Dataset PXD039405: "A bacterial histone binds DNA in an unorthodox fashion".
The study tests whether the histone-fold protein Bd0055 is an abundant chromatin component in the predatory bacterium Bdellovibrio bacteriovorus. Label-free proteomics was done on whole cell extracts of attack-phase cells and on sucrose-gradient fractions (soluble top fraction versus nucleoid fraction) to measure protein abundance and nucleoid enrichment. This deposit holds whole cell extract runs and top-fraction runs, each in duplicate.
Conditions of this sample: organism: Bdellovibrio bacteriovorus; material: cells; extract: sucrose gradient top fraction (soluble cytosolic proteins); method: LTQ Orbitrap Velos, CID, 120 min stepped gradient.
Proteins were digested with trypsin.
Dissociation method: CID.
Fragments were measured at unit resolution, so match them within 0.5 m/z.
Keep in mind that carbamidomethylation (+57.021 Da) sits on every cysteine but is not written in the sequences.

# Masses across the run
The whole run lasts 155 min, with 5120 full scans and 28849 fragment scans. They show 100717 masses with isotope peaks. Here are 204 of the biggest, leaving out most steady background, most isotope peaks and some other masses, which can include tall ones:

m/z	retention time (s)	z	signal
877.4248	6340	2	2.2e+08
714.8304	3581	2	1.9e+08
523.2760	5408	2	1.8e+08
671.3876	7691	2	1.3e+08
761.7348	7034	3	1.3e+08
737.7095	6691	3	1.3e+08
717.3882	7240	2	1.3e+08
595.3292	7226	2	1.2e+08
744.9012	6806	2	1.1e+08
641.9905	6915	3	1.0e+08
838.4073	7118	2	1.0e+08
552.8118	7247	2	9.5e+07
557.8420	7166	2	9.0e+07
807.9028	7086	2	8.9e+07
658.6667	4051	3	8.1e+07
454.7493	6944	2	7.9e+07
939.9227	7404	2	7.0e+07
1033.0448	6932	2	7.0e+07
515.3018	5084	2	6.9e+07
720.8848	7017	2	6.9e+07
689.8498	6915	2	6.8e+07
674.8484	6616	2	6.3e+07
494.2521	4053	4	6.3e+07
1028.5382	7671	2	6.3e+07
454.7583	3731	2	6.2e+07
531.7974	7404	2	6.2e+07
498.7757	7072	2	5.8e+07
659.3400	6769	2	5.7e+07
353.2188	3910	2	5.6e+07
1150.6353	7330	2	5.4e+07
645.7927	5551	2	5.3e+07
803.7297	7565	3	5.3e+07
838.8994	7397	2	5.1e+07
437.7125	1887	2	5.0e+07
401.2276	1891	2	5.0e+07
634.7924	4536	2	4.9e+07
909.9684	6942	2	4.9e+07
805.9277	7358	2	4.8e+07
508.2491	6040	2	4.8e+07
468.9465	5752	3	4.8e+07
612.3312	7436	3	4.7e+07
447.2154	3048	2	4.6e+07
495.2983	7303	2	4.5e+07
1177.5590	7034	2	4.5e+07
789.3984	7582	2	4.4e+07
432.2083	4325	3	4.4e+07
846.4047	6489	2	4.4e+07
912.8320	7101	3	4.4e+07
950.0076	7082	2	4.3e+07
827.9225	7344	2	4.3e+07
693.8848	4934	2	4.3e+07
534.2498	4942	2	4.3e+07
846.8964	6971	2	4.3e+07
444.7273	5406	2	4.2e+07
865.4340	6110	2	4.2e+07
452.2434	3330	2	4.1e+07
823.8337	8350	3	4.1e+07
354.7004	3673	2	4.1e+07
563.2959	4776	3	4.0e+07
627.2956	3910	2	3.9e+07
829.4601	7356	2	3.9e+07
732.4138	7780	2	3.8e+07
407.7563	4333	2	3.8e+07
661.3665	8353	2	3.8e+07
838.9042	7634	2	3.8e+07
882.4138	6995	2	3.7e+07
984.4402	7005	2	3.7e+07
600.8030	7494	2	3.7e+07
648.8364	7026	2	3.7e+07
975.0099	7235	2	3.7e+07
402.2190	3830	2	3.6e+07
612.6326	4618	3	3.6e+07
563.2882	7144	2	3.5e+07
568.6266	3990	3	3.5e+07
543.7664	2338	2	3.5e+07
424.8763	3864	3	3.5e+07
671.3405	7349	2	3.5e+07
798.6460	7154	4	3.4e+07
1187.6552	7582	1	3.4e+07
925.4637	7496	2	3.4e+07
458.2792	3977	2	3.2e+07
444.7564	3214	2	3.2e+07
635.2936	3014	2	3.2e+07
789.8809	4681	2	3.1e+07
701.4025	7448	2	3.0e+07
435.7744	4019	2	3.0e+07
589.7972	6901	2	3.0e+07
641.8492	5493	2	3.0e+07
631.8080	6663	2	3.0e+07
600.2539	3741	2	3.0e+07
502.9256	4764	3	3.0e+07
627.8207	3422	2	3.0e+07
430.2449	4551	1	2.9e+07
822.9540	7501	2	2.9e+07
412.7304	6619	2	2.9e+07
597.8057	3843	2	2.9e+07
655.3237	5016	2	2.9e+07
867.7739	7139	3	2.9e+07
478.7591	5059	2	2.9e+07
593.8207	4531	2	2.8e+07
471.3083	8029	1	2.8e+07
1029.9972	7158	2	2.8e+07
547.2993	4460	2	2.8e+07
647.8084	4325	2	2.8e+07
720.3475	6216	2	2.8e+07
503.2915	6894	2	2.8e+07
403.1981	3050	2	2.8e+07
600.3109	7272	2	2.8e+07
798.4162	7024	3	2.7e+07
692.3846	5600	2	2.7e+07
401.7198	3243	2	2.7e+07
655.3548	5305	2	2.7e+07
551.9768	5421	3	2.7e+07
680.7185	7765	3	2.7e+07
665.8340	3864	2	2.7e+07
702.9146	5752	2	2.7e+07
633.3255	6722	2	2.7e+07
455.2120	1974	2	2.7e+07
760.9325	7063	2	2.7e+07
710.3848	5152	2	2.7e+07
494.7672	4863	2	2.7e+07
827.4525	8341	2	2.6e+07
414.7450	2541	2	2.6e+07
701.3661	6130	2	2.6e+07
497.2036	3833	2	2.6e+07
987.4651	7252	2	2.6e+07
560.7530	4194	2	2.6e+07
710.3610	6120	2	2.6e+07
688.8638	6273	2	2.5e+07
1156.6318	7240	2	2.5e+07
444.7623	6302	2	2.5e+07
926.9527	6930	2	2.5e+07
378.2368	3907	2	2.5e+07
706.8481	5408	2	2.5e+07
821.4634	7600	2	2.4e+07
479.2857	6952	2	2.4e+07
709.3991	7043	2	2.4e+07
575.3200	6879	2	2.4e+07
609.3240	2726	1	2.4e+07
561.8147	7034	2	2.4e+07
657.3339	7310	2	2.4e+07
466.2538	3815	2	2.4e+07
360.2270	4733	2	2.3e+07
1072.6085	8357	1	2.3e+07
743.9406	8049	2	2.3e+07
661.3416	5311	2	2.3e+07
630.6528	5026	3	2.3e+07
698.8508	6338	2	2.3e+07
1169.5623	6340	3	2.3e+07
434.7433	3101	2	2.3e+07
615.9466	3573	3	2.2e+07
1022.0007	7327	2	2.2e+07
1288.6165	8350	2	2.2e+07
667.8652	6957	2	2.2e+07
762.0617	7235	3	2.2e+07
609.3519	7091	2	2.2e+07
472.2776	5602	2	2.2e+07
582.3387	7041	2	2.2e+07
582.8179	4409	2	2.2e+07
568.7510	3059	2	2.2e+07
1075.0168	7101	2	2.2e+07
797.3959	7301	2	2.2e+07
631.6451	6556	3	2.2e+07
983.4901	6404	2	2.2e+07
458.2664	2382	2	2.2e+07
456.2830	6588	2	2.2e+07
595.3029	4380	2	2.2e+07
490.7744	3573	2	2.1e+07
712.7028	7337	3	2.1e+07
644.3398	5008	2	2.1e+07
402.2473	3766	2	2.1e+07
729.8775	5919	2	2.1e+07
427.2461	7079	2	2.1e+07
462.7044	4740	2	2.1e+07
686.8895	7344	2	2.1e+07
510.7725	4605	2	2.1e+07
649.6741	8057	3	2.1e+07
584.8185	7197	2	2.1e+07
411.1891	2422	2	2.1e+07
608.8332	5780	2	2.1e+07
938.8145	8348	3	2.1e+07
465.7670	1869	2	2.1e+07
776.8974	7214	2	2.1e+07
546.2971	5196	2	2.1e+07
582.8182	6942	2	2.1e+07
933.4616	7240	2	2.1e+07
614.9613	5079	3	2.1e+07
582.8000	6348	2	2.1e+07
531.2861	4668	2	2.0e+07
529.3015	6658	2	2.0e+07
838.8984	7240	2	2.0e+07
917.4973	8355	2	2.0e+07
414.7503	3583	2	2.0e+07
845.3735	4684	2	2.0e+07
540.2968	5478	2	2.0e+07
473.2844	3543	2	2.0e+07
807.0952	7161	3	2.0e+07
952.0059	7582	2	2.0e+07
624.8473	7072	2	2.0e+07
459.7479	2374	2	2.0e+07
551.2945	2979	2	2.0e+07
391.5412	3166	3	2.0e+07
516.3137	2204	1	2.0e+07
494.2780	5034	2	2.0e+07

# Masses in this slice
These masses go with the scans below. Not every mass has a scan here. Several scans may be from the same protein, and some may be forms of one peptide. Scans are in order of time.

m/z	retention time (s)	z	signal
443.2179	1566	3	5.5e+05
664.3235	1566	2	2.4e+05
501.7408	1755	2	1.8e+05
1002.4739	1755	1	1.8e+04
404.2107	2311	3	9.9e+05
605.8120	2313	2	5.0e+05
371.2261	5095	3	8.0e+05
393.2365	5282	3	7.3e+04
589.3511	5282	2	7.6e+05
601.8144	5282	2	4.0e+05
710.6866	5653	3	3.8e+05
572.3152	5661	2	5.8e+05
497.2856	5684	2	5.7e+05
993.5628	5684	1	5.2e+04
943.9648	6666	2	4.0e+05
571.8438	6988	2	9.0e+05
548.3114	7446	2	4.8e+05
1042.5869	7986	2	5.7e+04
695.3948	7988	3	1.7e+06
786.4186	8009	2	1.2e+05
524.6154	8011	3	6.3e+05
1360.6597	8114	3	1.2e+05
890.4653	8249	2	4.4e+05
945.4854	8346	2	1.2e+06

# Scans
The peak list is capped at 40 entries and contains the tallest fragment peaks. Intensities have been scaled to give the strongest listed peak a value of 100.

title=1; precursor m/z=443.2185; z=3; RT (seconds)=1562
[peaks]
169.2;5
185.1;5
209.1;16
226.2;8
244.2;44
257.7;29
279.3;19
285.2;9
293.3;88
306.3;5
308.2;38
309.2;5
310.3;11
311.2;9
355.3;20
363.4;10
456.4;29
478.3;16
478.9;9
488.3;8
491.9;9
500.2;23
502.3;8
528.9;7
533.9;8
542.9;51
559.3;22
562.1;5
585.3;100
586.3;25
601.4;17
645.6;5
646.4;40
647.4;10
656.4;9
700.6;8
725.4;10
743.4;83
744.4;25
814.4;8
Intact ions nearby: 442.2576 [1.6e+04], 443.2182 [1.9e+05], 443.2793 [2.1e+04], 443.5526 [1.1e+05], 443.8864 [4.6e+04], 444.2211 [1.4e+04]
Ranking:
* HAHAPAPSADEPK (confidence 99%)
From: histidine kinase (cheA, Q6MHS1)
Matched peaks: 585.3: b6; 293.3: b6^2; 743.4: y7; 542.9: b11^2; 244.2: y2; 646.4: y6; 257.7: b5^2; 456.4: y9^2; 744.4: y7 isotope; 586.3: b6 isotope; 559.3: y5; 355.3: y3-18; 478.3: b10^2; 209.1: b2; 725.4: y7-18; 647.4: y6 isotope; 363.4: y7-18^2; 491.9: y10^2; 533.9: b11-18^2; 226.2: y2-18; 488.3: y4; 814.4: y8

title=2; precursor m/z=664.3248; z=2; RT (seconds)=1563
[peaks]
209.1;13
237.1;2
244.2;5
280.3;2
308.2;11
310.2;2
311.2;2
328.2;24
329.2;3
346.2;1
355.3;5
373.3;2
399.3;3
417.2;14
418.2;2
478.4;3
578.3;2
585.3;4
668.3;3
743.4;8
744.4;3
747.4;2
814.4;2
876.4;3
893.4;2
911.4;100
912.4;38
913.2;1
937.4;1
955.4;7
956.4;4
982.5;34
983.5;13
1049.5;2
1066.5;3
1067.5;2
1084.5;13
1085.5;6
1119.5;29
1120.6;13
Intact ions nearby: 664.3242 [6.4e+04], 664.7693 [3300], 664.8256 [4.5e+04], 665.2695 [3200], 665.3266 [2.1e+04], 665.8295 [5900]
The same neutral mass as scan 1, in a different charge state and at about the same time. Recurring here: scan 1's b2, b6, b10^2, y2, y7 and y8.
Ranking:
* HAHAPAPSADEPK (confidence 99%)
From: histidine kinase (cheA, Q6MHS1)
Matched peaks: 911.4: y9; 912.4: y9 isotope; 982.5: y10; 1119.5: y11; 328.2: b3-18; 417.2: b4; 209.1: b2; 1084.5: b11; 983.5: y10 isotope; 1120.6: y11 isotope; 743.4: y7; 955.4: b10; 1085.5: b11 isotope; 355.3: y3-18; 244.2: y2; 585.3: b6; 956.4: b10 isotope; 1066.5: b11-18; 478.4: b10^2; 399.3: b4-18; 744.4: y7 isotope; 893.4: y9-18; 418.2: b4 isotope; 814.4: y8; 1067.5: b11-18 isotope; 373.3: y3; 937.4: b10-18; 346.2: b3

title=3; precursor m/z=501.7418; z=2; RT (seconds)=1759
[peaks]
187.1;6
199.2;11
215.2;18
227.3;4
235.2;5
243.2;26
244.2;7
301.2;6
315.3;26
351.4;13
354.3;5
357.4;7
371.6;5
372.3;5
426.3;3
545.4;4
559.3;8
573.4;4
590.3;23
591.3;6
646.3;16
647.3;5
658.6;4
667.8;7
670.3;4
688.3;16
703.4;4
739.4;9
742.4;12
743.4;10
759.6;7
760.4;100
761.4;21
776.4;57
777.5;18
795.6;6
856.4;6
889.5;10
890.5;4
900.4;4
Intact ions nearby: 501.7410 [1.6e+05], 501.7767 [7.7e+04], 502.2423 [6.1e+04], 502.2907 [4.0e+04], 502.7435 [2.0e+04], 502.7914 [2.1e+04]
Ranking:
* LENSEDPAK (confidence 99%)
From: histidine kinase (cheA, Q6MHS1)
Matched peaks: 760.4: y7; 315.3: y3; 243.2: b2; 761.4: y7 isotope; 215.2: a2; 646.3: y6; 688.3: b6; 742.4: y7-18; 889.5: y8; 559.3: y5; 357.4: b3; 856.4: b8; 647.3: y6 isotope; 545.4: a5; 890.5: y8 isotope; 573.4: b5; 670.3: b6-18; 426.3: b4-18

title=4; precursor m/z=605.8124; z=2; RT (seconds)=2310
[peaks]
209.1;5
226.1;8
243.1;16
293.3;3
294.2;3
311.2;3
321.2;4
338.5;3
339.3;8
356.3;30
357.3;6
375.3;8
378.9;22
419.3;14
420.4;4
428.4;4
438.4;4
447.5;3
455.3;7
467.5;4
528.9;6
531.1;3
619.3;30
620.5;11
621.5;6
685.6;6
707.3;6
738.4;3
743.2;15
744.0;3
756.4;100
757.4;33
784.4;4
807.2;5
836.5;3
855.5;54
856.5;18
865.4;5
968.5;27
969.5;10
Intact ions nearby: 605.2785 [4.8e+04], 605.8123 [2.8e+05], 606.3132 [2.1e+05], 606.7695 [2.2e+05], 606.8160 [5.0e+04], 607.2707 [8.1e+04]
Ranking:
* NQLVHDETVR (confidence 99%)
From: histidine kinase (cheA, Q6MHS1)
Matched peaks: 756.4: y6; 855.5: y7; 757.4: y6 isotope; 619.3: y5; 356.3: b3; 968.5: y8; 378.9: y6^2; 856.5: y7 isotope; 243.1: b2; 620.5: y5 isotope; 969.5: y8 isotope; 226.1: b2-17; 339.3: b3-17; 375.3: y3; 455.3: b4; 707.3: b6; 428.4: y7^2; 438.4: b4-17; 836.5: b7; 738.4: y6-18

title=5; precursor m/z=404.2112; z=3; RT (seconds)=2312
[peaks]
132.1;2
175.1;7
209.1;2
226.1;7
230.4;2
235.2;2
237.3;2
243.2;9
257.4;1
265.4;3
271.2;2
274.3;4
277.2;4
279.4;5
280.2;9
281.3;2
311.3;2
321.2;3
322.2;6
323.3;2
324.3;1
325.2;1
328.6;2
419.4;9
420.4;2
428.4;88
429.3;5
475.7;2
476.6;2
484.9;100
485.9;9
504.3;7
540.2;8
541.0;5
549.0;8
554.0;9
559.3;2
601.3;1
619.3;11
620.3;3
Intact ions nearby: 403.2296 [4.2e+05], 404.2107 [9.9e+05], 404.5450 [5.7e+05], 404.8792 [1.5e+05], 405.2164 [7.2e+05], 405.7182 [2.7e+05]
Same neutral mass as scan 4, in a different charge state and at about the same time. The peaks in common include scan 4's b2, y5 and y7^2.
Ranking:
* NQLVHDETVR (confidence 99%)
From: histidine kinase (cheA, Q6MHS1)
Matched peaks: 484.9: y8^2; 428.4: y7^2; 619.3: y5; 243.2: b2; 280.2: y7-18^3 or y7-17^3; 549.0: y9^2; 504.3: y4; 226.1: b2-17; 175.1: y1; 274.3: y2; 620.3: y5 isotope

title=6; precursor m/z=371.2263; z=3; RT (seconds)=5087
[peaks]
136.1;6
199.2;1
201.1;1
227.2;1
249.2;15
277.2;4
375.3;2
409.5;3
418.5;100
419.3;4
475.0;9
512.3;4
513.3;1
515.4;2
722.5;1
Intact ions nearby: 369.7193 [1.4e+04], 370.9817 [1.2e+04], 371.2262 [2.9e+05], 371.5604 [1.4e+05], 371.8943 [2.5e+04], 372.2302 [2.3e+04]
Ranking:
* YILPIHSIR (confidence 99%)
From: histidine kinase (cheA, Q6MHS1)
Matched peaks: 418.5: y7^2; 249.2: a2; 475.0: y8^2; 512.3: y4; 277.2: b2; 409.5: y7-18^2; 375.3: y3; 513.3: y4 isotope; 722.5: y6

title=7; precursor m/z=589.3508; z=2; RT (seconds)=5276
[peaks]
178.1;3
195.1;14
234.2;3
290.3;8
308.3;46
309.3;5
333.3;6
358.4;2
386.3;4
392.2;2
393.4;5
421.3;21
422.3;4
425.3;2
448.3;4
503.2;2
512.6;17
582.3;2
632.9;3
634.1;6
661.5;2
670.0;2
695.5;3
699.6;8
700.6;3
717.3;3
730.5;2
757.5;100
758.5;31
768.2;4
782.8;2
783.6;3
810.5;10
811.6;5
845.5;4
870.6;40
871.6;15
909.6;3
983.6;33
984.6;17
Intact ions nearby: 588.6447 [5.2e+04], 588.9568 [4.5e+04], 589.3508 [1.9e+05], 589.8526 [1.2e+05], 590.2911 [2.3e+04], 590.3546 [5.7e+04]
Ranking:
* GHLLPVIDVSK (confidence 99%)
From: histidine kinase (cheA, Q6MHS1)
Matched peaks: 757.5: y7; 308.3: b3; 870.6: y8; 983.6: y9; 758.5: y7 isotope; 421.3: b4; 984.6: y9 isotope; 871.6: y8 isotope; 195.1: b2; 290.3: b3-18; 333.3: y3; 393.4: a4; 422.3: b4 isotope; 448.3: y4; 845.5: b8; 234.2: y2; 178.1: b2-17; 730.5: b7

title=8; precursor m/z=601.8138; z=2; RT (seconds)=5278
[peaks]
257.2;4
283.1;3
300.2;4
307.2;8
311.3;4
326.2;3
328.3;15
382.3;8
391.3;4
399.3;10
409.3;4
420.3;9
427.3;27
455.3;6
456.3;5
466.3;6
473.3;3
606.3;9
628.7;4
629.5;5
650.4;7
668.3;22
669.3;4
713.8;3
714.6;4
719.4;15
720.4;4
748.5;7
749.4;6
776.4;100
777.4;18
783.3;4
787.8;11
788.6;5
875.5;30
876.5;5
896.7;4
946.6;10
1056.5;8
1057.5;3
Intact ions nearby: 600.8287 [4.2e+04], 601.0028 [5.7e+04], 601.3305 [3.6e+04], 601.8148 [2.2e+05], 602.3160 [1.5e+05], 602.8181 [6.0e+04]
Ranking:
* GGAAAVGLADLCK (confidence 99%)
From: histidine kinase (cheA, Q6MHS1)
Matched peaks: 776.4: y7; 875.5: y8; 427.3: b6; 668.3: b9; 777.4: y7 isotope; 719.4: y6; 328.3: b5; 946.6: y9; 399.3: a6; 420.3: y3; 606.3: y5; 307.2: y2; 1056.5: b12; 650.4: b9-18; 466.3: b7-18; 876.5: y8 isotope; 409.3: b6-18; 669.3: b9 isotope; 300.2: a5; 783.3: b10; 257.2: b4; 720.4: y6 isotope; 1057.5: b12 isotope

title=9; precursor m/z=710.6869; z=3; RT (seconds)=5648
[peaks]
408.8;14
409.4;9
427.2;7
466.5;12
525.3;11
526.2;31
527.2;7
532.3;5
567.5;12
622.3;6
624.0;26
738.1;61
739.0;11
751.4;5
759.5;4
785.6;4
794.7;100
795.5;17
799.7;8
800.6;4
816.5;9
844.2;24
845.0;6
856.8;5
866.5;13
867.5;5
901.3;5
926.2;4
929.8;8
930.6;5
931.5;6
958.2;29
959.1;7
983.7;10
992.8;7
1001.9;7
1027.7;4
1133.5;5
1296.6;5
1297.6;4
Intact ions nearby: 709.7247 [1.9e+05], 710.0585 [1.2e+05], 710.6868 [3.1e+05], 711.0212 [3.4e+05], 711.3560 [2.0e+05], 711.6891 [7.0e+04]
Ranking:
* QSGGNVIIDISDDGGGINRDK (confidence 99%)
From: histidine kinase (cheA, Q6MHS1)
Matched peaks: 794.7: y15^2; 738.1: y14^2; 526.2: b6-17; 958.2: y19^2; 624.0: y12^2; 844.2: y16^2; 408.8: y8^2; 866.5: b9-18; 567.5: y11^2; 466.5: y9^2; 525.3: b6-18; 983.7: b20-18^2; 816.5: y8; 929.8: y18^2; 799.7: b17^2; 427.2: b5-17; 1001.9: y20^2; 527.2: b6-17 isotope; 931.5: y9; 751.4: b8-18; 1296.6: b13-18; 1133.5: y11; 532.3: y4; 901.3: y17^2; 759.5: y7; 785.6: y15-18^2

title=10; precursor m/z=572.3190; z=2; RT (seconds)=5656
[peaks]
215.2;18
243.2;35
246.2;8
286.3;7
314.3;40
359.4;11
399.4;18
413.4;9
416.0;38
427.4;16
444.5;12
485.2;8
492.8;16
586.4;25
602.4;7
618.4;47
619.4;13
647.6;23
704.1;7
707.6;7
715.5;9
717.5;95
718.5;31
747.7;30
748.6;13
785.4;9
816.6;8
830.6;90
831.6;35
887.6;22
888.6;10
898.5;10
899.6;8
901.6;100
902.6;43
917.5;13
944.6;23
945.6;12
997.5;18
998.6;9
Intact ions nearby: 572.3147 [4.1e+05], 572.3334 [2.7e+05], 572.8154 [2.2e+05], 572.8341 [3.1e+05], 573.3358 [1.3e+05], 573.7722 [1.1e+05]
Ranking:
* LEAIVDQLDK (confidence 99%)
From: histidine kinase (cheA, Q6MHS1)
Matched peaks: 901.6: y8; 717.5: y6; 830.6: y7; 618.4: y5; 902.6: y8 isotope; 314.3: b3; 416.0: y7^2; 243.2: b2; 831.6: y7 isotope; 718.5: y6 isotope; 399.4: a4; 215.2: a2; 997.5: b9; 427.4: b4; 619.4: y5 isotope; 359.4: y6^2; 998.6: b9 isotope; 286.3: a3

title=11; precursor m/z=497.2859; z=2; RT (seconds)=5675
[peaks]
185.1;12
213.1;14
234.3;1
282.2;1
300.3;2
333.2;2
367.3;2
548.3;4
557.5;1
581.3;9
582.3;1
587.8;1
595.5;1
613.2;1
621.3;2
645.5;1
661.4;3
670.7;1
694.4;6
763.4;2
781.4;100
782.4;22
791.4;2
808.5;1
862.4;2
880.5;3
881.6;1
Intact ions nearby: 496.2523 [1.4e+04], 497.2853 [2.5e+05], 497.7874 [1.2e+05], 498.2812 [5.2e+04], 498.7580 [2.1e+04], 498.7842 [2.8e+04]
Ranking:
* IVSVTEAFK (confidence 99%)
From: Lipoprotein (B9G79_17000, A0A1Z3NCI5)
Matched peaks: 781.4: y7; 782.4: y7 isotope; 213.1: b2; 185.1: a2; 694.4: y6; 880.5: y8; 763.4: y7-18; 862.4: y8-18; 881.6: y8 isotope

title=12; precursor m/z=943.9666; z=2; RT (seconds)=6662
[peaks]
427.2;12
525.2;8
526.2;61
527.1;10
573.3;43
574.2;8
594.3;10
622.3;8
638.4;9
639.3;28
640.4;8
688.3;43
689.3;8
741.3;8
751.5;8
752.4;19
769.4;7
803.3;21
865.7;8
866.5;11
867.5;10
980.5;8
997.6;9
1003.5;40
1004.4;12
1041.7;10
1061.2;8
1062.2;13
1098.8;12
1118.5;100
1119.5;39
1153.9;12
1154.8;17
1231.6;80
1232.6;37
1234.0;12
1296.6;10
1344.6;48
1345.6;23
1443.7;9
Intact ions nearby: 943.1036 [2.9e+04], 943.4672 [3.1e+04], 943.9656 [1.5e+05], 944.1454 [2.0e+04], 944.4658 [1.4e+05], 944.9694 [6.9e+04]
Ranking:
* QSGGNVIIDISDDGGGINR (confidence 99%)
From: histidine kinase (cheA, Q6MHS1)
Matched peaks: 1118.5: y11; 1231.6: y12; 526.2: b6-17; 1344.6: y13; 688.3: y7; 573.3: y6; 1003.5: y10; 1119.5: y11 isotope; 1232.6: y12 isotope; 639.3: b7-17; 1345.6: y13 isotope; 803.3: y8; 752.4: b8-17; 427.2: b5-17; 1004.4: y10 isotope; 866.5: b9-18; 527.1: b6-17 isotope; 1296.6: b13-18; 638.4: b7-18; 997.6: b10; 1443.7: y14; 525.2: b6-18; 980.5: b10-17; 640.4: b7-17 isotope; 574.2: y6 isotope; 689.3: y7 isotope; 769.4: b8

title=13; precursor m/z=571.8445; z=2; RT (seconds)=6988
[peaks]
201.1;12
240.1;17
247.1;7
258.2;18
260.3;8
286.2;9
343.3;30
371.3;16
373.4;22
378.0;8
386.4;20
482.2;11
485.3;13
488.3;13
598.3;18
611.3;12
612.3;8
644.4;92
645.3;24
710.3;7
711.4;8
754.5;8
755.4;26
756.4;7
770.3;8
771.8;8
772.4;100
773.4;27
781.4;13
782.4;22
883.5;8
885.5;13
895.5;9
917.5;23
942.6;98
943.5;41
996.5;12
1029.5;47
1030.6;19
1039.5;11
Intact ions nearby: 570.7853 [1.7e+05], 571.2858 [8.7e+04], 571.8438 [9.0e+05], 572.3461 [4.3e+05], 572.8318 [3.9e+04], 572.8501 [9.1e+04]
Ranking:
* ISGLQVGDLLK (confidence 99%)
From: Flagellar assembly protein T C-terminal domain-containing protein (Bd2076, Q6MLD6)
Matched peaks: 772.4: y7; 942.6: y9; 644.4: y6; 1029.5: y10; 943.5: y9 isotope; 343.3: a4; 773.4: y7 isotope; 755.4: y7-17; 645.3: y6 isotope; 373.4: y3; 1030.6: y10 isotope; 598.3: b6; 258.2: b3; 240.1: b3-18; 371.3: b4; 885.5: y8; 488.3: y4; 996.5: b10; 201.1: b2; 482.2: b5-17; 883.5: b9; 770.3: b8; 754.5: y7-18; 260.3: y2; 756.4: y7-17 isotope

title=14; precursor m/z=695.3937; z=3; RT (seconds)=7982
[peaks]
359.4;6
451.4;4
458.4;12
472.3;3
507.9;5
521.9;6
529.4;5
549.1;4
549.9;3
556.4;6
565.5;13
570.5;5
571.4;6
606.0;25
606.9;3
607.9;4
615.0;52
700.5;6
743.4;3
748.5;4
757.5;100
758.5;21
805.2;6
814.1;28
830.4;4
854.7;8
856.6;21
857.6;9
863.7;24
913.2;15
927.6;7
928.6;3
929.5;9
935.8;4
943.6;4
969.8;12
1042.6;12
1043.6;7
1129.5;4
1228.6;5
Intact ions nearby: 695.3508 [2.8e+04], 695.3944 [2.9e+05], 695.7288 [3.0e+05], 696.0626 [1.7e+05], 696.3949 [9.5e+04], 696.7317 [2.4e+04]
Ranking:
* VDTGRVDSVLDAVGELVVLK (confidence 99%)
From: histidine kinase (cheA, Q6MHS1)
Matched peaks: 757.5: y7; 615.0: b12^2; 814.1: b16^2; 606.0: b12-18^2; 863.7: b17^2; 758.5: y7 isotope; 856.6: y8; 913.2: b18^2; 565.5: y16-18^3; 969.8: b19^2; 458.4: y4; 1042.6: y10 or b10; 857.6: y8 isotope; 929.5: b9; 854.7: b17-18^2; 927.6: y9; 571.4: y5; 700.5: y6; 359.4: y3; 529.4: b5; 1228.6: b12; 748.5: b15-18^2; 830.4: b8; 935.8: y18^2; 743.4: b7; 928.6: y9 isotope

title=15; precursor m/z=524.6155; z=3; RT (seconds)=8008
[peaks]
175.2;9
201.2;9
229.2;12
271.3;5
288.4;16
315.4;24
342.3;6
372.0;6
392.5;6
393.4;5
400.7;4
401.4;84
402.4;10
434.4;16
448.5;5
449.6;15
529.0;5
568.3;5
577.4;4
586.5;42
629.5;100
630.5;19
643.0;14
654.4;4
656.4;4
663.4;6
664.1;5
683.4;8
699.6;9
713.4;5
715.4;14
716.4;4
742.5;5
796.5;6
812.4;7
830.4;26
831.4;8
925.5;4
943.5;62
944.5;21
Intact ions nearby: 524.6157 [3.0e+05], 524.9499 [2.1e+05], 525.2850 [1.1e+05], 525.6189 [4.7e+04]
Ranking:
* FAHVMEDLLDLLR (confidence 99%)
From: histidine kinase (cheA, Q6MHS1)
Matched peaks: 629.5: y5; 401.4: y3; 943.5: b8; 586.5: b10^2; 830.4: b7; 315.4: y5^2; 944.5: b8 isotope; 630.5: y5 isotope; 288.4: y2; 715.4: b6; 643.0: b11^2; 402.4: y3 isotope; 201.2: b2-18; 699.6: b12^2; 175.2: y1; 831.4: b7 isotope; 812.4: b7-18; 372.0: y6^2; 271.3: y2-17; 742.5: y6; 529.0: b9^2; 568.3: b5-18; 716.4: b6 isotope; 577.4: b10-18^2; 925.5: b8-18

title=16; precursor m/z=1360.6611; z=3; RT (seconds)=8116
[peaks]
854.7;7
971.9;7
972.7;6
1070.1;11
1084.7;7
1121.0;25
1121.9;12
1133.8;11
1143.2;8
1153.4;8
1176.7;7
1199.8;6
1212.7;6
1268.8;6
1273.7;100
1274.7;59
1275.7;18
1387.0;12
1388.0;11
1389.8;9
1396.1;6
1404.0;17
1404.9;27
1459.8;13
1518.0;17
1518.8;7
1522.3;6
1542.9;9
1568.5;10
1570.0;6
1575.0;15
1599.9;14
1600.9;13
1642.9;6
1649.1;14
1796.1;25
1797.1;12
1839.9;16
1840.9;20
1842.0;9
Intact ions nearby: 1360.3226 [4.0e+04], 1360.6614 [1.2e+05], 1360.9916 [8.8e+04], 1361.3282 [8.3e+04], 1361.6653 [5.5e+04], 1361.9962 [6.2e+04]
Ranking: no peptide assigned

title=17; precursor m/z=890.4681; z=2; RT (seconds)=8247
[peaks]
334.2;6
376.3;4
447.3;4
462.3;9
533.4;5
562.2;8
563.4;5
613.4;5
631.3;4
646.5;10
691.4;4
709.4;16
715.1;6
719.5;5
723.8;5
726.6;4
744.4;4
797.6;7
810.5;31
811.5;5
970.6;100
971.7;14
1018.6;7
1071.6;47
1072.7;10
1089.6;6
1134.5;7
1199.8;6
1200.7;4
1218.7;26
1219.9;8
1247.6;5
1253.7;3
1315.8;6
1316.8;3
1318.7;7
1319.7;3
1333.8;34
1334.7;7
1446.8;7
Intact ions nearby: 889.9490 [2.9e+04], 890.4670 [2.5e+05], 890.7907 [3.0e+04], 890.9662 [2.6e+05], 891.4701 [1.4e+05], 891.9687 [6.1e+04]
Ranking:
* DAFLDFTPQVLASLDK (confidence 99%)
From: Flagellar assembly protein T C-terminal domain-containing protein (Bd2076, Q6MLD6)
Matched peaks: 970.6: y9; 1071.6: y10; 1333.8: y12; 810.5: b7; 1218.7: y11; 709.4: b6; 971.7: y9 isotope; 646.5: y6; 1072.7: y10 isotope; 462.3: y4; 1219.9: y11 isotope; 562.2: b5; 797.6: y14^2; 1134.5: b10; 1318.7: b12; 1018.6: b9-17; 1446.8: y13; 1334.7: y12 isotope; 1315.8: y12-18; 715.1: y13-18^2; 334.2: b3; 533.4: y5; 723.8: y13^2; 811.5: b7 isotope; 1247.6: b11; 447.3: b4; 691.4: b6-18; 1319.7: b12 isotope

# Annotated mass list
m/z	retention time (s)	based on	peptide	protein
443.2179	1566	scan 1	HAHAPAPSADEPK	cheA
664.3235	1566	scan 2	HAHAPAPSADEPK	cheA
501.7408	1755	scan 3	LENSEDPAK	cheA
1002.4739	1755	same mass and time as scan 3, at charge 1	LENSEDPAK	cheA
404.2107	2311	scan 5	NQLVHDETVR	cheA
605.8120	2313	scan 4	NQLVHDETVR	cheA
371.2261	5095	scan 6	YILPIHSIR	cheA
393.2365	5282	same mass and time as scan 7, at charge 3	GHLLPVIDVSK	cheA
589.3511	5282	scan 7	GHLLPVIDVSK	cheA
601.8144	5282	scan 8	GGAAAVGLADLCK	cheA
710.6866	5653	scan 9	QSGGNVIIDISDDGGGINRDK	cheA
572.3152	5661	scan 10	LEAIVDQLDK	cheA
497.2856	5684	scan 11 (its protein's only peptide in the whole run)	IVSVTEAFK	Lipoprotein (A0A1Z3NCI5) (rests on one peptide)
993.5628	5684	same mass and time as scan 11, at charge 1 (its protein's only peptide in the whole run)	IVSVTEAFK	Lipoprotein (A0A1Z3NCI5) (rests on one peptide)
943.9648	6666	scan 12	QSGGNVIIDISDDGGGINR	cheA
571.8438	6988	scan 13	ISGLQVGDLLK	Flagellar assembly protein T C-terminal domain-containing protein (Q6MLD6)
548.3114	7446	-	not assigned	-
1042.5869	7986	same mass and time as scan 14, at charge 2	VDTGRVDSVLDAVGELVVLK	cheA
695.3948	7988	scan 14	VDTGRVDSVLDAVGELVVLK	cheA
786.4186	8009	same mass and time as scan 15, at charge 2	FAHVMEDLLDLLR	cheA
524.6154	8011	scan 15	FAHVMEDLLDLLR	cheA
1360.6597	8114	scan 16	not assigned	-
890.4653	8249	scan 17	DAFLDFTPQVLASLDK	Flagellar assembly protein T C-terminal domain-containing protein (Q6MLD6)
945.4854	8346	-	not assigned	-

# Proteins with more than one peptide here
- Scans 1, 2, 3, 4, 5, 6, 7, 8, 9, 10, 12, 14 and 15: 11 peptides of histidine kinase (cheA, Q6MHS1). These scans cover residues 21-29, 43-68, 127-139, 266-295, 302-311, 408-428, 527-535 and 559-569 of its 671 residues.
- Scans 13 and 17: 2 peptides of Flagellar assembly protein T C-terminal domain-containing protein (Bd2076, Q6MLD6). These scans cover residues 204-219 and 241-251 of its 309 residues.